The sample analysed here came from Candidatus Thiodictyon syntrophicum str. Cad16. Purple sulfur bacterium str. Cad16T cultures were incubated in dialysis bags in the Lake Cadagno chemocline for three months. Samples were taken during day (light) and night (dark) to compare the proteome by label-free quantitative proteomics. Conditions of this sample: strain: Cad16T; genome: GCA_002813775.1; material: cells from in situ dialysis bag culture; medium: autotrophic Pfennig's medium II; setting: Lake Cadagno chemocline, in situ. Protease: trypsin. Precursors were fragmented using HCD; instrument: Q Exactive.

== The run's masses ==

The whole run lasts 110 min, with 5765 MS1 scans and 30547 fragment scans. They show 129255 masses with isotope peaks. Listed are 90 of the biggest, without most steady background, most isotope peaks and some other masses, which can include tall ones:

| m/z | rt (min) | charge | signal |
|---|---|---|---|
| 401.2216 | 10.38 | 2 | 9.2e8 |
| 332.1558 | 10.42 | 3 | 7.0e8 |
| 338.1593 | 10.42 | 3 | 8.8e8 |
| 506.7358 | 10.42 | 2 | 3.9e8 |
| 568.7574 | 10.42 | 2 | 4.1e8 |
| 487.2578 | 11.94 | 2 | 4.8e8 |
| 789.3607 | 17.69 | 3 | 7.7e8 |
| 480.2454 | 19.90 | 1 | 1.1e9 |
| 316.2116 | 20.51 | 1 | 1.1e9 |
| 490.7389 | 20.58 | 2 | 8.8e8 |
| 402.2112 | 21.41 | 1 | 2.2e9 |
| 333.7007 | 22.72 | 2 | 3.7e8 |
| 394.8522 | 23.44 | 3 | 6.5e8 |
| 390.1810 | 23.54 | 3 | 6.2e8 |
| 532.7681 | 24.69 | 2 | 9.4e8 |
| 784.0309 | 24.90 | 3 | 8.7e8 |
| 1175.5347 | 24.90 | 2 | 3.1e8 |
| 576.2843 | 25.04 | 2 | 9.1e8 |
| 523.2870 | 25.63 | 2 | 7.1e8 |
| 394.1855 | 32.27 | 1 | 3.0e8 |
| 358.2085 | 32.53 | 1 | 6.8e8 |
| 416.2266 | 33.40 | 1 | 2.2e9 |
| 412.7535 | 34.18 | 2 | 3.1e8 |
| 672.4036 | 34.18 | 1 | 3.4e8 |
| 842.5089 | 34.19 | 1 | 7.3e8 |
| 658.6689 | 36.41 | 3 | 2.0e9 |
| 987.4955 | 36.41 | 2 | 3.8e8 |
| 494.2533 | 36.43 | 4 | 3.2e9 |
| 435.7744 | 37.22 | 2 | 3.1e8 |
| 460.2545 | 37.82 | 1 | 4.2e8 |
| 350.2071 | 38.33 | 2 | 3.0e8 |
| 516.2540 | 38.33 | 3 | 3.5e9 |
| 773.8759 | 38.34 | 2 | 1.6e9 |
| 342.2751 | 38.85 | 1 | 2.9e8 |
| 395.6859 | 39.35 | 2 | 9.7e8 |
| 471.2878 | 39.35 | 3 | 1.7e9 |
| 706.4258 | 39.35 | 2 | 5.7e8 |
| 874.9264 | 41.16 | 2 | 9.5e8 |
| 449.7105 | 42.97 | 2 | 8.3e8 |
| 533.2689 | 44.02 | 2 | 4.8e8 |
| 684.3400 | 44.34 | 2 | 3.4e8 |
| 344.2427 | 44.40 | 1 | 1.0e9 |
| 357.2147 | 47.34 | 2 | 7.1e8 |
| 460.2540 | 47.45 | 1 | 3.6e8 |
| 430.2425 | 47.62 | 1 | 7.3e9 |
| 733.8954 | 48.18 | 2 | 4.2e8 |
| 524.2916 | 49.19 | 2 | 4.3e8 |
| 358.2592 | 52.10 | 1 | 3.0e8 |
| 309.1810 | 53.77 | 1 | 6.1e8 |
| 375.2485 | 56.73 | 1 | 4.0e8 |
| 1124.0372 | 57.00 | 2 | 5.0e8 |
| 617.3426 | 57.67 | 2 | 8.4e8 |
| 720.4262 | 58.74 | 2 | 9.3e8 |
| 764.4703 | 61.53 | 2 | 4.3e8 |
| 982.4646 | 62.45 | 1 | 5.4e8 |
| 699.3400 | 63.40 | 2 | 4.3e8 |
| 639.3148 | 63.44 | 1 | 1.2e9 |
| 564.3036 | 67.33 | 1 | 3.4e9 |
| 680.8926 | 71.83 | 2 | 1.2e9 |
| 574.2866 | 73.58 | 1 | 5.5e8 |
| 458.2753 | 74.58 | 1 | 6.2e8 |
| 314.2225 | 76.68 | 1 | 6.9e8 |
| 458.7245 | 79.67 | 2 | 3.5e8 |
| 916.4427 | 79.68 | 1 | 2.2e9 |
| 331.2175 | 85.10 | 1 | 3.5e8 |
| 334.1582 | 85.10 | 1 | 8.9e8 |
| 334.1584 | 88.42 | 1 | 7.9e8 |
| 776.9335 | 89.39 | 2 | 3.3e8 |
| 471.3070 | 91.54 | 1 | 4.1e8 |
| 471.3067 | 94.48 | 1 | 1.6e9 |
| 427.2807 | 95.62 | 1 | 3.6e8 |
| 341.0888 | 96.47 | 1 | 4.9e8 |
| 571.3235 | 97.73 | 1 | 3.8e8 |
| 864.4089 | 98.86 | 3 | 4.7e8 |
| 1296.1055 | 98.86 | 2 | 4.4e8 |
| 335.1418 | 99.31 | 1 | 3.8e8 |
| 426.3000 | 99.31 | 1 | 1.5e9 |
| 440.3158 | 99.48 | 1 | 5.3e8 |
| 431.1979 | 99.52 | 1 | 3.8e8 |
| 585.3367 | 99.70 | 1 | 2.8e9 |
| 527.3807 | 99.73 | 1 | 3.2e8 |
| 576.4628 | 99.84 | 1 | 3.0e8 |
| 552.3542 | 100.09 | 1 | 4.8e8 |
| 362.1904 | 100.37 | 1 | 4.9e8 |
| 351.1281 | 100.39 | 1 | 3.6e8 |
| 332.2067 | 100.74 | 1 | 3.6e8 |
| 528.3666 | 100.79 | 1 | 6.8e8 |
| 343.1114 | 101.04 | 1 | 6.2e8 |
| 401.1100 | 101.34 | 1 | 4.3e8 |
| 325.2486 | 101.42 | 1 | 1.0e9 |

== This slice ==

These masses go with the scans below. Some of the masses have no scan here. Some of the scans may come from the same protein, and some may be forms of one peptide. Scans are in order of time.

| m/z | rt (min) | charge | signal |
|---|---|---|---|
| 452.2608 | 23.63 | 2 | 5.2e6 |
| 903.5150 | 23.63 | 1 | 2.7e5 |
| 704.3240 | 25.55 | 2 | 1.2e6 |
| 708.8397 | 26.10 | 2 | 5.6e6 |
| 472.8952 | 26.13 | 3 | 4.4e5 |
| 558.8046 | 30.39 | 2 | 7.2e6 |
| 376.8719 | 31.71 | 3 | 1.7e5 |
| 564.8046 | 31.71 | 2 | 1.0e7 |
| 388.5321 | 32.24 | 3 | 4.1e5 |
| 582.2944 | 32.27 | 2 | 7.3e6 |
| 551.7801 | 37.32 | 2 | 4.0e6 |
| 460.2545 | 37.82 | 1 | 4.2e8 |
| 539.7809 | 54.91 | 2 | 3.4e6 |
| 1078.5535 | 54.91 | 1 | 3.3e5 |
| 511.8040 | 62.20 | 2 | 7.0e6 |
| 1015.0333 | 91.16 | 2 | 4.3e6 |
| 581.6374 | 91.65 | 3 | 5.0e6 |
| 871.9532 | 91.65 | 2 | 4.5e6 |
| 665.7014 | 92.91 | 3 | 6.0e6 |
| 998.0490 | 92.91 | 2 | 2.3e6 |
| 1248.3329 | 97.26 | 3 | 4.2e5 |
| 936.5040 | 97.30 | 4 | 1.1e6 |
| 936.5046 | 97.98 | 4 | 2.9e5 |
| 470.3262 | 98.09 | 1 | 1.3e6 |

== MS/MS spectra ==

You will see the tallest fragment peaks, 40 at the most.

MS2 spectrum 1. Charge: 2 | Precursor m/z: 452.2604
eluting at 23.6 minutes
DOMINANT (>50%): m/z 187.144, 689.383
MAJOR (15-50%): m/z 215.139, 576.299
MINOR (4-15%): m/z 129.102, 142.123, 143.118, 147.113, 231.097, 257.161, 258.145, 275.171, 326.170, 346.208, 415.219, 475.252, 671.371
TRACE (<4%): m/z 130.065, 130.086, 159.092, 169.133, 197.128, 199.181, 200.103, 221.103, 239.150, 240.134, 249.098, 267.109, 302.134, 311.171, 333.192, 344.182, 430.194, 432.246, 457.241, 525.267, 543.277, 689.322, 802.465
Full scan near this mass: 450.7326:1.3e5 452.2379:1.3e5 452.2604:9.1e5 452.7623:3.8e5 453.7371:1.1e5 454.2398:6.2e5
Top candidate: TLLTEAQK (high)
Source protein: Uncharacterized protein (THSYN_15395, A0A2K8U9C6, Candidatus Thiodictyon)
What each peak is: y1-H2O = 129.102 | y1-NH3 = 130.086 | y1 = 147.113 | a2 = 187.144 | b2-H2O = 197.128 | internal AQ = 200.103 | b2 = 215.139 | internal TE = 231.097 | y2-H2O = 257.161 | y2-NH3 = 258.145 | y2 = 275.171 | internal TEA = 302.134 | internal LTE-H2O = 326.170 | internal LTE = 344.182 | y3 = 346.208 | internal LTEA = 415.219 | internal TEAQ = 430.194 | y4-H2O = 457.241 | y4 = 475.252 | y5 = 576.299 | y6-H2O = 671.371 | y6 = 689.383 | y7 = 802.465

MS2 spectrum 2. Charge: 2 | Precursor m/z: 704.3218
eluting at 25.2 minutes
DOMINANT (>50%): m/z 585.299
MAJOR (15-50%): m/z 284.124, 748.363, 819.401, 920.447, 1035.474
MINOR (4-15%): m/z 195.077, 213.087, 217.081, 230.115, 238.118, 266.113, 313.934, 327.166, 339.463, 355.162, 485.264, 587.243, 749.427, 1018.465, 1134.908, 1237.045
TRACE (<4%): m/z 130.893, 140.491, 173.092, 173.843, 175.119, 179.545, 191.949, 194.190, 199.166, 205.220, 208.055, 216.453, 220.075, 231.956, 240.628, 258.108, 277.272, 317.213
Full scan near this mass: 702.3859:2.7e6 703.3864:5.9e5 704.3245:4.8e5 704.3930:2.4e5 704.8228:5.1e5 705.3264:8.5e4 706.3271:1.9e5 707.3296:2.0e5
Top candidate: ETAADTAYPPSER (high)
Source protein: Uncharacterized protein (THSYN_15395, A0A2K8U9C6, Candidatus Thiodictyon)
What each peak is: internal TA = 173.092 | y1 = 175.119 | b2-H2O = 213.087 | internal DT = 217.081 | internal AAD = 258.108 | b3-H2O = 284.124 | b4-H2O = 355.162 | y5 = 585.299 | y6 = 748.363 | y7 = 819.401 | y8 = 920.447 | y9 = 1035.474

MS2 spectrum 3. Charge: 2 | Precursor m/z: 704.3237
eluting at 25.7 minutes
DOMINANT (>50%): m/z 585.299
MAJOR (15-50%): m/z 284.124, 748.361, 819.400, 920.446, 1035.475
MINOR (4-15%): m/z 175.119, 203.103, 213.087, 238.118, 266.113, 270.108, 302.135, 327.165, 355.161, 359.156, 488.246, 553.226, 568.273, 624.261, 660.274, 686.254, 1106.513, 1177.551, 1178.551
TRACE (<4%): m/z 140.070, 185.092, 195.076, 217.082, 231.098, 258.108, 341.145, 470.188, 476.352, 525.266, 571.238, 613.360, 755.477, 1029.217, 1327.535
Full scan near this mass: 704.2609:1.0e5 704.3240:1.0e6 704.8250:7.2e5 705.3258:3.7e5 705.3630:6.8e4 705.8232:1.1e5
The same precursor as scan 2. Recurring here: that scan's y1, y5, y6, y7, y8 and y9.
Top candidate: ETAADTAYPPSER (high)
Source protein: Uncharacterized protein (THSYN_15395, A0A2K8U9C6, Candidatus Thiodictyon)
What each peak is: y1 = 175.119 | internal PS = 185.092 | a2 = 203.103 | b2-H2O = 213.087 | internal DT = 217.082 | b2 = 231.098 | internal AAD = 258.108 | b3-H2O = 284.124 | b3 = 302.135 | b4-H2O = 355.161 | internal TAAD = 359.156 | b5-H2O = 470.188 | y4 = 488.246 | y5-NH3 = 568.273 | b6-H2O = 571.238 | y5 = 585.299 | y6 = 748.361 | y7 = 819.400 | y8 = 920.446 | y9 = 1035.475 | y10 = 1106.513 | y11 = 1177.551

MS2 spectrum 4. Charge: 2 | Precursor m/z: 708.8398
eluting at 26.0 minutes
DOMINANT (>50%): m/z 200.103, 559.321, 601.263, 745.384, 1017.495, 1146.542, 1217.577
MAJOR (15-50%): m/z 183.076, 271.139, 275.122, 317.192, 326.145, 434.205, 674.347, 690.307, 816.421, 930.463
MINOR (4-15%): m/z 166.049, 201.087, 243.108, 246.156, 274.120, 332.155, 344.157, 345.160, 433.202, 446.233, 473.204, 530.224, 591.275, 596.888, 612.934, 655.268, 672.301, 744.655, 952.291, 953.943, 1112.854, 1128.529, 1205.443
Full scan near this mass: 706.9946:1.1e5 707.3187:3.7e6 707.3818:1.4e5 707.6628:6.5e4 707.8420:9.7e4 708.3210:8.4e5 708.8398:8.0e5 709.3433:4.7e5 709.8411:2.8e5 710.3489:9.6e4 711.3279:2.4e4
Top candidate: AQAESNAADLEAAR (high)
Source protein: Uncharacterized protein (THSYN_15395, A0A2K8U9C6, Candidatus Thiodictyon)
What each peak is: b2-NH3 = 183.076 | b2 = 200.103 | internal AE = 201.087 | y2 = 246.156 | b3 = 271.139 | y3 = 317.192 | internal SNAA = 344.157 | y4 = 446.233 | y5 = 559.321 | b6 = 601.263 | b7-NH3 = 655.268 | b7 = 672.301 | y6 = 674.347 | y7 = 745.384 | y8 = 816.421 | y9 = 930.463 | y10 = 1017.495 | y11-H2O = 1128.529 | y11 = 1146.542 | y12 = 1217.577

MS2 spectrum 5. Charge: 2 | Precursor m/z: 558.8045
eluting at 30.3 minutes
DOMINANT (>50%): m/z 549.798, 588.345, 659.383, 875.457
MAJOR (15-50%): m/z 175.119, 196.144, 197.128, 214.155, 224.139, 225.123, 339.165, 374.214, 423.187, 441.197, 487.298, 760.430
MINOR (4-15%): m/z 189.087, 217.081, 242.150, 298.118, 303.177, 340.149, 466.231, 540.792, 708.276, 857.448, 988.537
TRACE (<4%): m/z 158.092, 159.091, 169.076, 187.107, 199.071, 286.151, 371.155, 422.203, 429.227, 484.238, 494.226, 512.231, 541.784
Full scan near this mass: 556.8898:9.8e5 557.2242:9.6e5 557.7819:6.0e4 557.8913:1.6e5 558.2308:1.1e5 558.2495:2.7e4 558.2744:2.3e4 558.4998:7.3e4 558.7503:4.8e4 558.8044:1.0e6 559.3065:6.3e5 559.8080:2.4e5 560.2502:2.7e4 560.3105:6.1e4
Top candidate: QLDTATIAQR (high)
Source protein: Uncharacterized protein (THSYN_15395, A0A2K8U9C6, Candidatus Thiodictyon)
What each peak is: y1-NH3 = 158.092 | y1 = 175.119 | internal DT-CO = 189.087 | internal DT-H2O = 199.071 | a2 = 214.155 | internal DT = 217.081 | b2-H2O = 224.139 | b2-NH3 = 225.123 | b2 = 242.150 | y2-NH3 = 286.151 | y2 = 303.177 | b3-H2O = 339.165 | b3-NH3 = 340.149 | y3 = 374.214 | y8-H2O++ = 429.227 | b4-NH3 = 441.197 | y4 = 487.298 | b5-NH3 = 512.231 | prec-H2O++ = 549.798 | y5 = 588.345 | y6 = 659.383 | y7 = 760.430 | y8-H2O = 857.448 | y8 = 875.457 | y9 = 988.537

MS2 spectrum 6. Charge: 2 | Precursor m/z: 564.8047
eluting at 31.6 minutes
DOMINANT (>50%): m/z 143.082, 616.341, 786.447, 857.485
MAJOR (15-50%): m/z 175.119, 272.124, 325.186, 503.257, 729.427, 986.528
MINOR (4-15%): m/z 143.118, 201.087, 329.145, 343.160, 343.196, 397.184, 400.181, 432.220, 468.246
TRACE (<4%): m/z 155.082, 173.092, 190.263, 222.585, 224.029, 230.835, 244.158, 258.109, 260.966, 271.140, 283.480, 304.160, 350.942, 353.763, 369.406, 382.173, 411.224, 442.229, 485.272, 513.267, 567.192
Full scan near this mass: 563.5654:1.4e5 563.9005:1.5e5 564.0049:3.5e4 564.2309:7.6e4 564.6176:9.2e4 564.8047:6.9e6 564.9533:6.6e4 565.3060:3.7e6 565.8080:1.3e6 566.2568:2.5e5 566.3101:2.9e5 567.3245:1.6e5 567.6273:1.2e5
Top candidate: AAEAGILAQER (high)
Source protein: Uncharacterized protein (THSYN_15395, A0A2K8U9C6, Candidatus Thiodictyon)
What each peak is: b2 = 143.082 | internal AE-CO = 173.092 | y1 = 175.119 | internal AE = 201.087 | internal QE = 258.109 | b3 = 272.124 | y2 = 304.160 | internal AQE = 329.145 | b4 = 343.160 | b5-H2O = 382.173 | b5 = 400.181 | y3 = 432.220 | internal LAQE = 442.229 | a6 = 485.272 | y4 = 503.257 | b6 = 513.267 | y5 = 616.341 | y6 = 729.427 | y7 = 786.447 | y8 = 857.485 | y9 = 986.528

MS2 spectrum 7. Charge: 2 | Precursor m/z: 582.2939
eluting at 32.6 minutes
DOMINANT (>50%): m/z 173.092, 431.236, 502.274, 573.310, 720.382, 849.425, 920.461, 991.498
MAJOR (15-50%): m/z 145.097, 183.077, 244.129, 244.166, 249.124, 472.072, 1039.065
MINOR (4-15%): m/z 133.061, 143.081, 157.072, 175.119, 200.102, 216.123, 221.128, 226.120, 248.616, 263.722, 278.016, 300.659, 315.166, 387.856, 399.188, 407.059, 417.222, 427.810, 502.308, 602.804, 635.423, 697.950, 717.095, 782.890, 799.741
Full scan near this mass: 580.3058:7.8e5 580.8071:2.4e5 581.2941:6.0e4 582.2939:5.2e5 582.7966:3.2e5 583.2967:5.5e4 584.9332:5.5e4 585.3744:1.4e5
Top candidate: TAAAEFAAGAAGR (high)
Source protein: Uncharacterized protein (THSYN_15395, A0A2K8U9C6, Candidatus Thiodictyon)
What each peak is: internal AA = 143.081 | a2 = 145.097 | b2 = 173.092 | y1 = 175.119 | internal AAG = 200.102 | b3-H2O = 226.120 | b3 = 244.129 | b4 = 315.166 | y5 = 431.236 | y6 = 502.274 | y7 = 573.310 | y8 = 720.382 | y9 = 849.425 | y10 = 920.461 | y11 = 991.498

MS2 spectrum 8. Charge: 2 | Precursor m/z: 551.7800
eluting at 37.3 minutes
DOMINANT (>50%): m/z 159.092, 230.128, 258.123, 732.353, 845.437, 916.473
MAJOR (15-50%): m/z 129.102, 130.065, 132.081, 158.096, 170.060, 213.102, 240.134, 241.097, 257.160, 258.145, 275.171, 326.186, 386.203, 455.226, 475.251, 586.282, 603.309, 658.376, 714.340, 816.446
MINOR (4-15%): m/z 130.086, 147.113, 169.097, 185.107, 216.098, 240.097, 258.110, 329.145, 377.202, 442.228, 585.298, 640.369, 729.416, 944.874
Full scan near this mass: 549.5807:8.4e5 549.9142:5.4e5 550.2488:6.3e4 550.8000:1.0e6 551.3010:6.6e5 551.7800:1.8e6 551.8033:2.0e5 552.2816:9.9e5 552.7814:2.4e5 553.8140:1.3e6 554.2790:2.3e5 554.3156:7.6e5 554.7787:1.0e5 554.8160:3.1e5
Top candidate: WALEQAEQK (high)
Source protein: Uncharacterized protein (THSYN_15395, A0A2K8U9C6, Candidatus Thiodictyon)
What each peak is: y1-H2O = 129.102 | y1-NH3 = 130.086 | y1 = 147.113 | Imm-W = 159.092 | a2 = 230.128 | internal EQ-H2O = 240.097 | y2-H2O = 257.160 | internal EQ = 258.110 | b2 = 258.123 | y2-NH3 = 258.145 | y2 = 275.171 | internal EQA = 329.145 | y3-H2O = 386.203 | internal ALEQ = 442.228 | y4 = 475.251 | y5-H2O = 585.298 | y5-NH3 = 586.282 | y5 = 603.309 | y6-H2O = 714.340 | y6 = 732.353 | y7 = 845.437 | y8 = 916.473
Looks chimeric with: GGGLSAPALTEK (2+, m/z 550.80): y3 = 377.202 | y6 = 658.376 | y7 = 729.416 | y8 = 816.446

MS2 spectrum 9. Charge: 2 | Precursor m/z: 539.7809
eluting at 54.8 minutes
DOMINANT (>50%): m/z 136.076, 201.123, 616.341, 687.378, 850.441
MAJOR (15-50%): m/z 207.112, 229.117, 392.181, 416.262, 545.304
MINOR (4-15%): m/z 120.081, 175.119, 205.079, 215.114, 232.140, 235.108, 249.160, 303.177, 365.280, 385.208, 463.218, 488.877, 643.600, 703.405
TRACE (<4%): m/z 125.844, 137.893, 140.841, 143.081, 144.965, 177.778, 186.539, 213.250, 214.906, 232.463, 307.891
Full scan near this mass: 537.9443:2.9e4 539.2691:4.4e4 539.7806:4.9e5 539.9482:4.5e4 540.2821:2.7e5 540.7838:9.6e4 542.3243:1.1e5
Top candidate: DLYAAELAGR (high)
Source protein: Uncharacterized protein (THSYN_15395, A0A2K8U9C6, Candidatus Thiodictyon)
What each peak is: Imm-Y = 136.076 | internal AA = 143.081 | y1 = 175.119 | a2 = 201.123 | internal YA-CO = 207.112 | y2-NH3 = 215.114 | b2 = 229.117 | y2 = 232.140 | internal YA = 235.108 | y3 = 303.177 | internal AAEL = 385.208 | b3 = 392.181 | y4 = 416.262 | b4 = 463.218 | y5 = 545.304 | y6 = 616.341 | y7 = 687.378 | y8 = 850.441

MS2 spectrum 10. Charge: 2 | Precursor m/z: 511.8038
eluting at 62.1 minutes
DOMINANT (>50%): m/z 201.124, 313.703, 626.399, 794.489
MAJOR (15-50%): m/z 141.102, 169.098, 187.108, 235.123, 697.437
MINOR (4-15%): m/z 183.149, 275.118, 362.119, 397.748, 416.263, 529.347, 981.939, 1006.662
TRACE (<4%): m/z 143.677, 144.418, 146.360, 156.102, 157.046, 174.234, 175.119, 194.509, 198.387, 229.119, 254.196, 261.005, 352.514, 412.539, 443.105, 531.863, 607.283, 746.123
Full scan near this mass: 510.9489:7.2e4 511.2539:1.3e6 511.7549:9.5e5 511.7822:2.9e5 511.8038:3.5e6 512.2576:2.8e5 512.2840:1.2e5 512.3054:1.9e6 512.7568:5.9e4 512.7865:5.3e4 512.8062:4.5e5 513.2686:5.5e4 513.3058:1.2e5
Top candidate: DIPAPLLQR (high)
Source protein: Uncharacterized protein (THSYN_15395, A0A2K8U9C6, Candidatus Thiodictyon)
What each peak is: internal PA-CO = 141.102 | internal PA = 169.098 | y1 = 175.119 | a2 = 201.124 | b2 = 229.119 | y5++ = 313.703 | y7++ = 397.748 | y3 = 416.263 | y4 = 529.347 | y5 = 626.399 | y6 = 697.437 | y7 = 794.489

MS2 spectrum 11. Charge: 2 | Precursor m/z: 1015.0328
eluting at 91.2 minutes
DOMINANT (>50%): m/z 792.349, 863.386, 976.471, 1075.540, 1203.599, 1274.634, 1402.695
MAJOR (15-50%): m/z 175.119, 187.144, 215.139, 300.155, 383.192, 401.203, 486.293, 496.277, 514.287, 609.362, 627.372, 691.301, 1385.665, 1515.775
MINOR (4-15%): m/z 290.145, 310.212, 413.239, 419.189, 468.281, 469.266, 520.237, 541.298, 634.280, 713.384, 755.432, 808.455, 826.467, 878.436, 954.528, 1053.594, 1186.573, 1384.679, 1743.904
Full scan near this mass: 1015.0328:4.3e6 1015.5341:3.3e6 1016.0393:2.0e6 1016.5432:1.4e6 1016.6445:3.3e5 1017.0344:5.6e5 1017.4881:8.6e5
Top candidate: TLADLIQAQVLATGNTEDR (high)
Source protein: Uncharacterized protein (THSYN_15395, A0A2K8U9C6, Candidatus Thiodictyon)
What each peak is: y1 = 175.119 | a2 = 187.144 | b2 = 215.139 | y2 = 290.145 | internal LAD = 300.155 | b4-H2O = 383.192 | b4 = 401.203 | internal LADL = 413.239 | y3 = 419.189 | a5 = 486.293 | b5-H2O = 496.277 | b5 = 514.287 | y4 = 520.237 | b6-H2O = 609.362 | b6 = 627.372 | y5 = 634.280 | y6 = 691.301 | b7 = 755.432 | y7 = 792.349 | b8-H2O = 808.455 | b8 = 826.467 | y8 = 863.386 | b9 = 954.528 | y9 = 976.471 | b10 = 1053.594 | y10 = 1075.540 | y11-NH3 = 1186.573 | y11 = 1203.599 | y12 = 1274.634 | y13-H2O = 1384.679 | y13-NH3 = 1385.665 | y13 = 1402.695 | y14 = 1515.775 | y16 = 1743.904

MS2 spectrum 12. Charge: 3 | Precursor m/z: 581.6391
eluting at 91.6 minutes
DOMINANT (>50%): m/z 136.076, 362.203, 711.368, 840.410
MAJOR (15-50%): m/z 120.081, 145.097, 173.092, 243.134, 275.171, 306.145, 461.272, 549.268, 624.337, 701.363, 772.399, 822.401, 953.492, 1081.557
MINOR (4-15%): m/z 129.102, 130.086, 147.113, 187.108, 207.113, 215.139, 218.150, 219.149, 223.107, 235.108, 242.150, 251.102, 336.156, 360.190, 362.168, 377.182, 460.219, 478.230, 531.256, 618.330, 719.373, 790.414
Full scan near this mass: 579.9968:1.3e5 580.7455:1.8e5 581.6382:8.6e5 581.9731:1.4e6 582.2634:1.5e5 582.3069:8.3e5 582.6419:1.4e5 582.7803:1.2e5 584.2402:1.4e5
Top candidate: TAYAAALGALESYVSGAK (high)
Source protein: Uncharacterized protein (THSYN_15395, A0A2K8U9C6, Candidatus Thiodictyon)
What each peak is: y1-H2O = 129.102 | y1-NH3 = 130.086 | Imm-Y = 136.076 | a2 = 145.097 | y1 = 147.113 | b2 = 173.092 | internal VS = 187.108 | internal AY-CO = 207.113 | internal LE-CO = 215.139 | y2 = 218.150 | internal SY-CO = 223.107 | internal AY = 235.108 | internal ALG = 242.150 | internal LE = 243.134 | internal SY = 251.102 | y3 = 275.171 | internal AYA = 306.145 | b3 = 336.156 | y4 = 362.203 | internal AYAA = 377.182 | b5-H2O = 460.219 | y5 = 461.272 | b5 = 478.230 | b6-H2O = 531.256 | b6 = 549.268 | y6 = 624.337 | b8-H2O = 701.363 | y7 = 711.368 | b8 = 719.373 | b9-H2O = 772.399 | b9 = 790.414 | y8-H2O = 822.401 | y8 = 840.410 | y9 = 953.492 | y11 = 1081.557

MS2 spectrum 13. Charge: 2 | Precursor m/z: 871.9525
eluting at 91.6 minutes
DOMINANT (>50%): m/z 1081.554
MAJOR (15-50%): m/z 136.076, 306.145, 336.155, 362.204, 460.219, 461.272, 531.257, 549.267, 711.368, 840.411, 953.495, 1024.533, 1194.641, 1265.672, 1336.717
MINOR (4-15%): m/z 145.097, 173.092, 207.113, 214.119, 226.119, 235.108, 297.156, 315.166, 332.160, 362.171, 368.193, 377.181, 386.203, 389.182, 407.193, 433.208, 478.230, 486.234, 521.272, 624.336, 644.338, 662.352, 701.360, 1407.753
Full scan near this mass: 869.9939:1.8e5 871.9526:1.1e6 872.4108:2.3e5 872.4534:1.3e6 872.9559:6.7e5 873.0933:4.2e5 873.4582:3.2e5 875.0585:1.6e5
Same neutral mass as scan 12, in a different charge state and at about the same time. The peaks in common include scan 12's b6, y4, y5, y6, y7, y8, y9 and y11.
Top candidate: TAYAAALGALESYVSGAK (high)
Source protein: Uncharacterized protein (THSYN_15395, A0A2K8U9C6, Candidatus Thiodictyon)
What each peak is: Imm-Y = 136.076 | a2 = 145.097 | b2 = 173.092 | internal AY-CO = 207.113 | internal AAA = 214.119 | internal AY = 235.108 | internal AYA = 306.145 | internal VSGA = 315.166 | b3 = 336.155 | y4 = 362.204 | internal AYAA = 377.181 | b4-H2O = 389.182 | b4 = 407.193 | b5-H2O = 460.219 | y5 = 461.272 | b5 = 478.230 | a6 = 521.272 | b6-H2O = 531.257 | b6 = 549.267 | y6 = 624.336 | b7-H2O = 644.338 | b7 = 662.352 | b8-H2O = 701.360 | y7 = 711.368 | y8 = 840.411 | y9 = 953.495 | y10 = 1024.533 | y11 = 1081.554 | y12 = 1194.641 | y13 = 1265.672 | y14 = 1336.717 | y15 = 1407.753

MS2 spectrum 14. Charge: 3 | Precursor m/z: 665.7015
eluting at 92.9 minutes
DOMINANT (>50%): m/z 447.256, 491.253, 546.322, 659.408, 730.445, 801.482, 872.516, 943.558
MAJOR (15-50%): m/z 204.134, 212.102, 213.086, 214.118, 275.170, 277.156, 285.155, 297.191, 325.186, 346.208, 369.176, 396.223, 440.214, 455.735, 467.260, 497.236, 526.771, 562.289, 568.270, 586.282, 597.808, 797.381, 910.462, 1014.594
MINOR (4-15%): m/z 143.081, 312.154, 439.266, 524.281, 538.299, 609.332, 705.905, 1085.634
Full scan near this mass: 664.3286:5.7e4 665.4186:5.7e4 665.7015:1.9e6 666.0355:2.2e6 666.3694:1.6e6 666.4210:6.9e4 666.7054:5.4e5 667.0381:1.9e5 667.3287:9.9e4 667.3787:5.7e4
Top candidate: ETVGAGAPGGLAAAAAALVTAAGK (high)
Source protein: Uncharacterized protein (THSYN_15395, A0A2K8U9C6, Candidatus Thiodictyon)
What each peak is: internal AA = 143.081 | y2 = 204.134 | internal PGG = 212.102 | b2-H2O = 213.086 | internal AAA = 214.118 | y3 = 275.170 | internal VGAG = 285.155 | b3-H2O = 312.154 | internal PGGL = 325.186 | y4 = 346.208 | b4-H2O = 369.176 | internal PGGLA = 396.223 | b5-H2O = 440.214 | y5 = 447.256 | internal PGGLAA = 467.260 | b6-H2O = 497.236 | y6 = 546.322 | b7-H2O = 568.270 | b7 = 586.282 | y7 = 659.408 | y8 = 730.445 | b10 = 797.381 | y9 = 801.482 | y10 = 872.516 | b11 = 910.462 | y11 = 943.558 | y12 = 1014.594 | y13 = 1085.634

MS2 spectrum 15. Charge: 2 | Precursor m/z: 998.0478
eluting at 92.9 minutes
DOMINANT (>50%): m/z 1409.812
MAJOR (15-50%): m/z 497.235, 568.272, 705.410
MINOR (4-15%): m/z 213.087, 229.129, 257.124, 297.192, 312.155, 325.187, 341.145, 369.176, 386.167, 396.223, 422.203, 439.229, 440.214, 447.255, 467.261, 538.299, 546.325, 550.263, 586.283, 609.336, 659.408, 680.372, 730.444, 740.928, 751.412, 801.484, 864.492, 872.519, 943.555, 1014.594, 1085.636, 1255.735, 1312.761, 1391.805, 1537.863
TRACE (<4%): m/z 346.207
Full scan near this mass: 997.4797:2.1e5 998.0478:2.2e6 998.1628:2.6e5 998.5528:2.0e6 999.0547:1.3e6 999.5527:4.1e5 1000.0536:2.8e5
Same neutral mass as scan 14, in a different charge state and at about the same time. The peaks in common include scan 14's y6, y7, y8, y9, y10, y11, y12 and y13.
Top candidate: ETVGAGAPGGLAAAAAALVTAAGK (high)
Source protein: Uncharacterized protein (THSYN_15395, A0A2K8U9C6, Candidatus Thiodictyon)
What each peak is: b2-H2O = 213.087 | internal GAGA = 257.124 | b3-H2O = 312.155 | internal PGGL = 325.187 | y4 = 346.207 | b4-H2O = 369.176 | internal PGGLA = 396.223 | b5-H2O = 440.214 | y5 = 447.255 | internal PGGLAA = 467.261 | b6-H2O = 497.235 | y6 = 546.325 | b7-H2O = 568.272 | b7 = 586.283 | y7 = 659.408 | y17++ = 705.410 | y8 = 730.444 | y18++ = 740.928 | y9 = 801.484 | y10 = 872.519 | y11 = 943.555 | y12 = 1014.594 | y13 = 1085.636 | y15 = 1255.735 | y16 = 1312.761 | y17-H2O = 1391.805 | y17 = 1409.812 | y19 = 1537.863

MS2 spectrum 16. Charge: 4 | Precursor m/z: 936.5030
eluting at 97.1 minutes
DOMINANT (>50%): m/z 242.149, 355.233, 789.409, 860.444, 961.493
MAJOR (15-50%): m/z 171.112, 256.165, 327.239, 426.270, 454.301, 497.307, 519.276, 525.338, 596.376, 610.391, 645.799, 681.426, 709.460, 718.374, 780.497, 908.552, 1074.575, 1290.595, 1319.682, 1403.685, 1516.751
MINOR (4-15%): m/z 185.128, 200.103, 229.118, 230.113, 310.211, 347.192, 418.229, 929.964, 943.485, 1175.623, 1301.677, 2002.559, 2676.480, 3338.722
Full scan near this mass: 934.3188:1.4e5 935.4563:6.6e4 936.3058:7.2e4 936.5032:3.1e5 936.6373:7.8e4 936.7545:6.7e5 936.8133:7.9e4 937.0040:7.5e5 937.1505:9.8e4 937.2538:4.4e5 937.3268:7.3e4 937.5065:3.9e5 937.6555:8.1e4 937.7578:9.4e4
Top candidate: VAALVAALAQPPLHTLDQDASDLLGSTLTAAAQTAAEK (high)
Source protein: Uncharacterized protein (THSYN_15395, A0A2K8U9C6, Candidatus Thiodictyon)
What each peak is: b2 = 171.112 | internal AL = 185.128 | internal AQ = 200.103 | internal LD = 229.118 | internal QT = 230.113 | b3 = 242.149 | internal AAL = 256.165 | a4 = 327.239 | y3 = 347.192 | b4 = 355.233 | y4 = 418.229 | b5 = 454.301 | y5 = 519.276 | b6 = 525.338 | b7 = 596.376 | b8 = 709.460 | y7 = 718.374 | b9 = 780.497 | y8 = 789.409 | y9 = 860.444 | b10 = 908.552 | y10-H2O = 943.485 | y10 = 961.493 | y11 = 1074.575 | y12 = 1175.623 | y14-H2O = 1301.677 | y14 = 1319.682

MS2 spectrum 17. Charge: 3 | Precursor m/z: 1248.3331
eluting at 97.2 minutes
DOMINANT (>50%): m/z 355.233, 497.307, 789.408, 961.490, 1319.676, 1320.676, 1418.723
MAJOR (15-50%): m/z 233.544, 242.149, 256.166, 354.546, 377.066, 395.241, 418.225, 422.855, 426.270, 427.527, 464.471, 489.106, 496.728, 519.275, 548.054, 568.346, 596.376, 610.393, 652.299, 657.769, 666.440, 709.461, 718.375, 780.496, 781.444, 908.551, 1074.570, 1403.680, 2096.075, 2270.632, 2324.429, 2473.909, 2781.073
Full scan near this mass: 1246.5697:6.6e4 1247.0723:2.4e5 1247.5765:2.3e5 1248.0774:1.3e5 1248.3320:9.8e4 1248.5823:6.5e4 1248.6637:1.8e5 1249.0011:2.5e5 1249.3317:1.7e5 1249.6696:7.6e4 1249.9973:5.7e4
The same neutral mass as scan 16, in a different charge state and at about the same time. Recurring here: that scan's b10, y4, y5, y7, y8, y10, y11 and y14.
Top candidate: VAALVAALAQPPLHTLDQDASDLLGSTLTAAAQTAAEK (fairly high)
Source protein: Uncharacterized protein (THSYN_15395, A0A2K8U9C6, Candidatus Thiodictyon)
What each peak is: b3 = 242.149 | internal AAL = 256.166 | b4 = 355.233 | y4 = 418.225 | y5 = 519.275 | b7 = 596.376 | b8 = 709.461 | y7 = 718.375 | b9 = 780.496 | y8 = 789.408 | b10 = 908.551 | y10 = 961.490 | y11 = 1074.570 | y14 = 1319.676 | y14 isotope = 1320.676

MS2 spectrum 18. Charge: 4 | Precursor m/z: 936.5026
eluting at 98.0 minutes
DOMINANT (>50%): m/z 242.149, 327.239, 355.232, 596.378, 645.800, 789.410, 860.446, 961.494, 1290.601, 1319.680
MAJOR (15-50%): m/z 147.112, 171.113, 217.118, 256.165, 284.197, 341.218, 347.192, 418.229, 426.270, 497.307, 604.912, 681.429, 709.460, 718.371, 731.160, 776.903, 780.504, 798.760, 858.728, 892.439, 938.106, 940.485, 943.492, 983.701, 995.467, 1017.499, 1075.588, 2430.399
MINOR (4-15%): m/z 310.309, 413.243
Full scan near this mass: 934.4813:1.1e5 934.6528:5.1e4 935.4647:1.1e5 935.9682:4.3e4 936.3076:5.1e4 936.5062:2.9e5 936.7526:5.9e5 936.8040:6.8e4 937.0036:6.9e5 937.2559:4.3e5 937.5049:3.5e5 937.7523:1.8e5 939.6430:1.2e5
Same precursor as scan 16. Recurring here: scan 16's b9, y3, y4, y7, y8, y9, y10 and y14.
Top candidate: VAALVAALAQPPLHTLDQDASDLLGSTLTAAAQTAAEK (fairly high)
Source protein: Uncharacterized protein (THSYN_15395, A0A2K8U9C6, Candidatus Thiodictyon)
What each peak is: y1 = 147.112 | b2 = 171.113 | b3 = 242.149 | internal AAL = 256.165 | internal ALV = 284.197 | a4 = 327.239 | y3 = 347.192 | b4 = 355.232 | y4 = 418.229 | b7 = 596.378 | b8 = 709.460 | y7 = 718.371 | b9 = 780.504 | y8 = 789.410 | y9 = 860.446 | y10-H2O = 943.492 | y10 = 961.494 | y14 = 1319.680

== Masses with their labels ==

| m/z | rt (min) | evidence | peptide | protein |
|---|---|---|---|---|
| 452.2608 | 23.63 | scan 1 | TLLTEAQK | Uncharacterized protein (A0A2K8U9C6) |
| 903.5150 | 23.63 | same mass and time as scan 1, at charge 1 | TLLTEAQK | Uncharacterized protein (A0A2K8U9C6) |
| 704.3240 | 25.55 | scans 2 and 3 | ETAADTAYPPSER | Uncharacterized protein (A0A2K8U9C6) |
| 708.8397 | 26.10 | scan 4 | AQAESNAADLEAAR | Uncharacterized protein (A0A2K8U9C6) |
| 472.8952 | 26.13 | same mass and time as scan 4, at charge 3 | AQAESNAADLEAAR | Uncharacterized protein (A0A2K8U9C6) |
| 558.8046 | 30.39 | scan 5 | QLDTATIAQR | Uncharacterized protein (A0A2K8U9C6) |
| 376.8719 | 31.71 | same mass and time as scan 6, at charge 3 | AAEAGILAQER | Uncharacterized protein (A0A2K8U9C6) |
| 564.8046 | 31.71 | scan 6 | AAEAGILAQER | Uncharacterized protein (A0A2K8U9C6) |
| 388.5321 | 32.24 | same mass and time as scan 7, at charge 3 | TAAAEFAAGAAGR | Uncharacterized protein (A0A2K8U9C6) |
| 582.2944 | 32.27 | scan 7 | TAAAEFAAGAAGR | Uncharacterized protein (A0A2K8U9C6) |
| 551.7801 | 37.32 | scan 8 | WALEQAEQK | Uncharacterized protein (A0A2K8U9C6) |
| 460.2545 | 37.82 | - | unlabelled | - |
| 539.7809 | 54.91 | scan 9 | DLYAAELAGR | Uncharacterized protein (A0A2K8U9C6) |
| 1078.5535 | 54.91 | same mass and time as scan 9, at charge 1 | DLYAAELAGR | Uncharacterized protein (A0A2K8U9C6) |
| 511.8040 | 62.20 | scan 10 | DIPAPLLQR | Uncharacterized protein (A0A2K8U9C6) |
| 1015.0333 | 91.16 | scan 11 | TLADLIQAQVLATGNTEDR | Uncharacterized protein (A0A2K8U9C6) |
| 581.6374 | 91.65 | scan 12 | TAYAAALGALESYVSGAK | Uncharacterized protein (A0A2K8U9C6) |
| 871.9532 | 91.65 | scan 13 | TAYAAALGALESYVSGAK | Uncharacterized protein (A0A2K8U9C6) |
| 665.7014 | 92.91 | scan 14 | ETVGAGAPGGLAAAAAALVTAAGK | Uncharacterized protein (A0A2K8U9C6) |
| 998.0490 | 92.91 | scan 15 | ETVGAGAPGGLAAAAAALVTAAGK | Uncharacterized protein (A0A2K8U9C6) |
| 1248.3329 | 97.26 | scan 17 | VAALVAALAQPPLHTLDQDASDLLGSTLTAAAQTAAEK | Uncharacterized protein (A0A2K8U9C6) |
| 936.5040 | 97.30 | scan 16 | VAALVAALAQPPLHTLDQDASDLLGSTLTAAAQTAAEK | Uncharacterized protein (A0A2K8U9C6) |
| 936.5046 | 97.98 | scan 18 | VAALVAALAQPPLHTLDQDASDLLGSTLTAAAQTAAEK | Uncharacterized protein (A0A2K8U9C6) |
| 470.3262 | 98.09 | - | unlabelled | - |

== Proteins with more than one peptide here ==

- Scans 1, 2, 3, 4, 5, 6, 7, 8, 9, 10, 11, 12, 13, 14, 15, 16, 17 and 18: 13 peptides of Uncharacterized protein (THSYN_15395, A0A2K8U9C6, Candidatus Thiodictyon). These scans cover residues 79-99, 125-185, 206-224, 230-247, 267-274, 304-312, 320-356 and 421-443 of its 453 residues.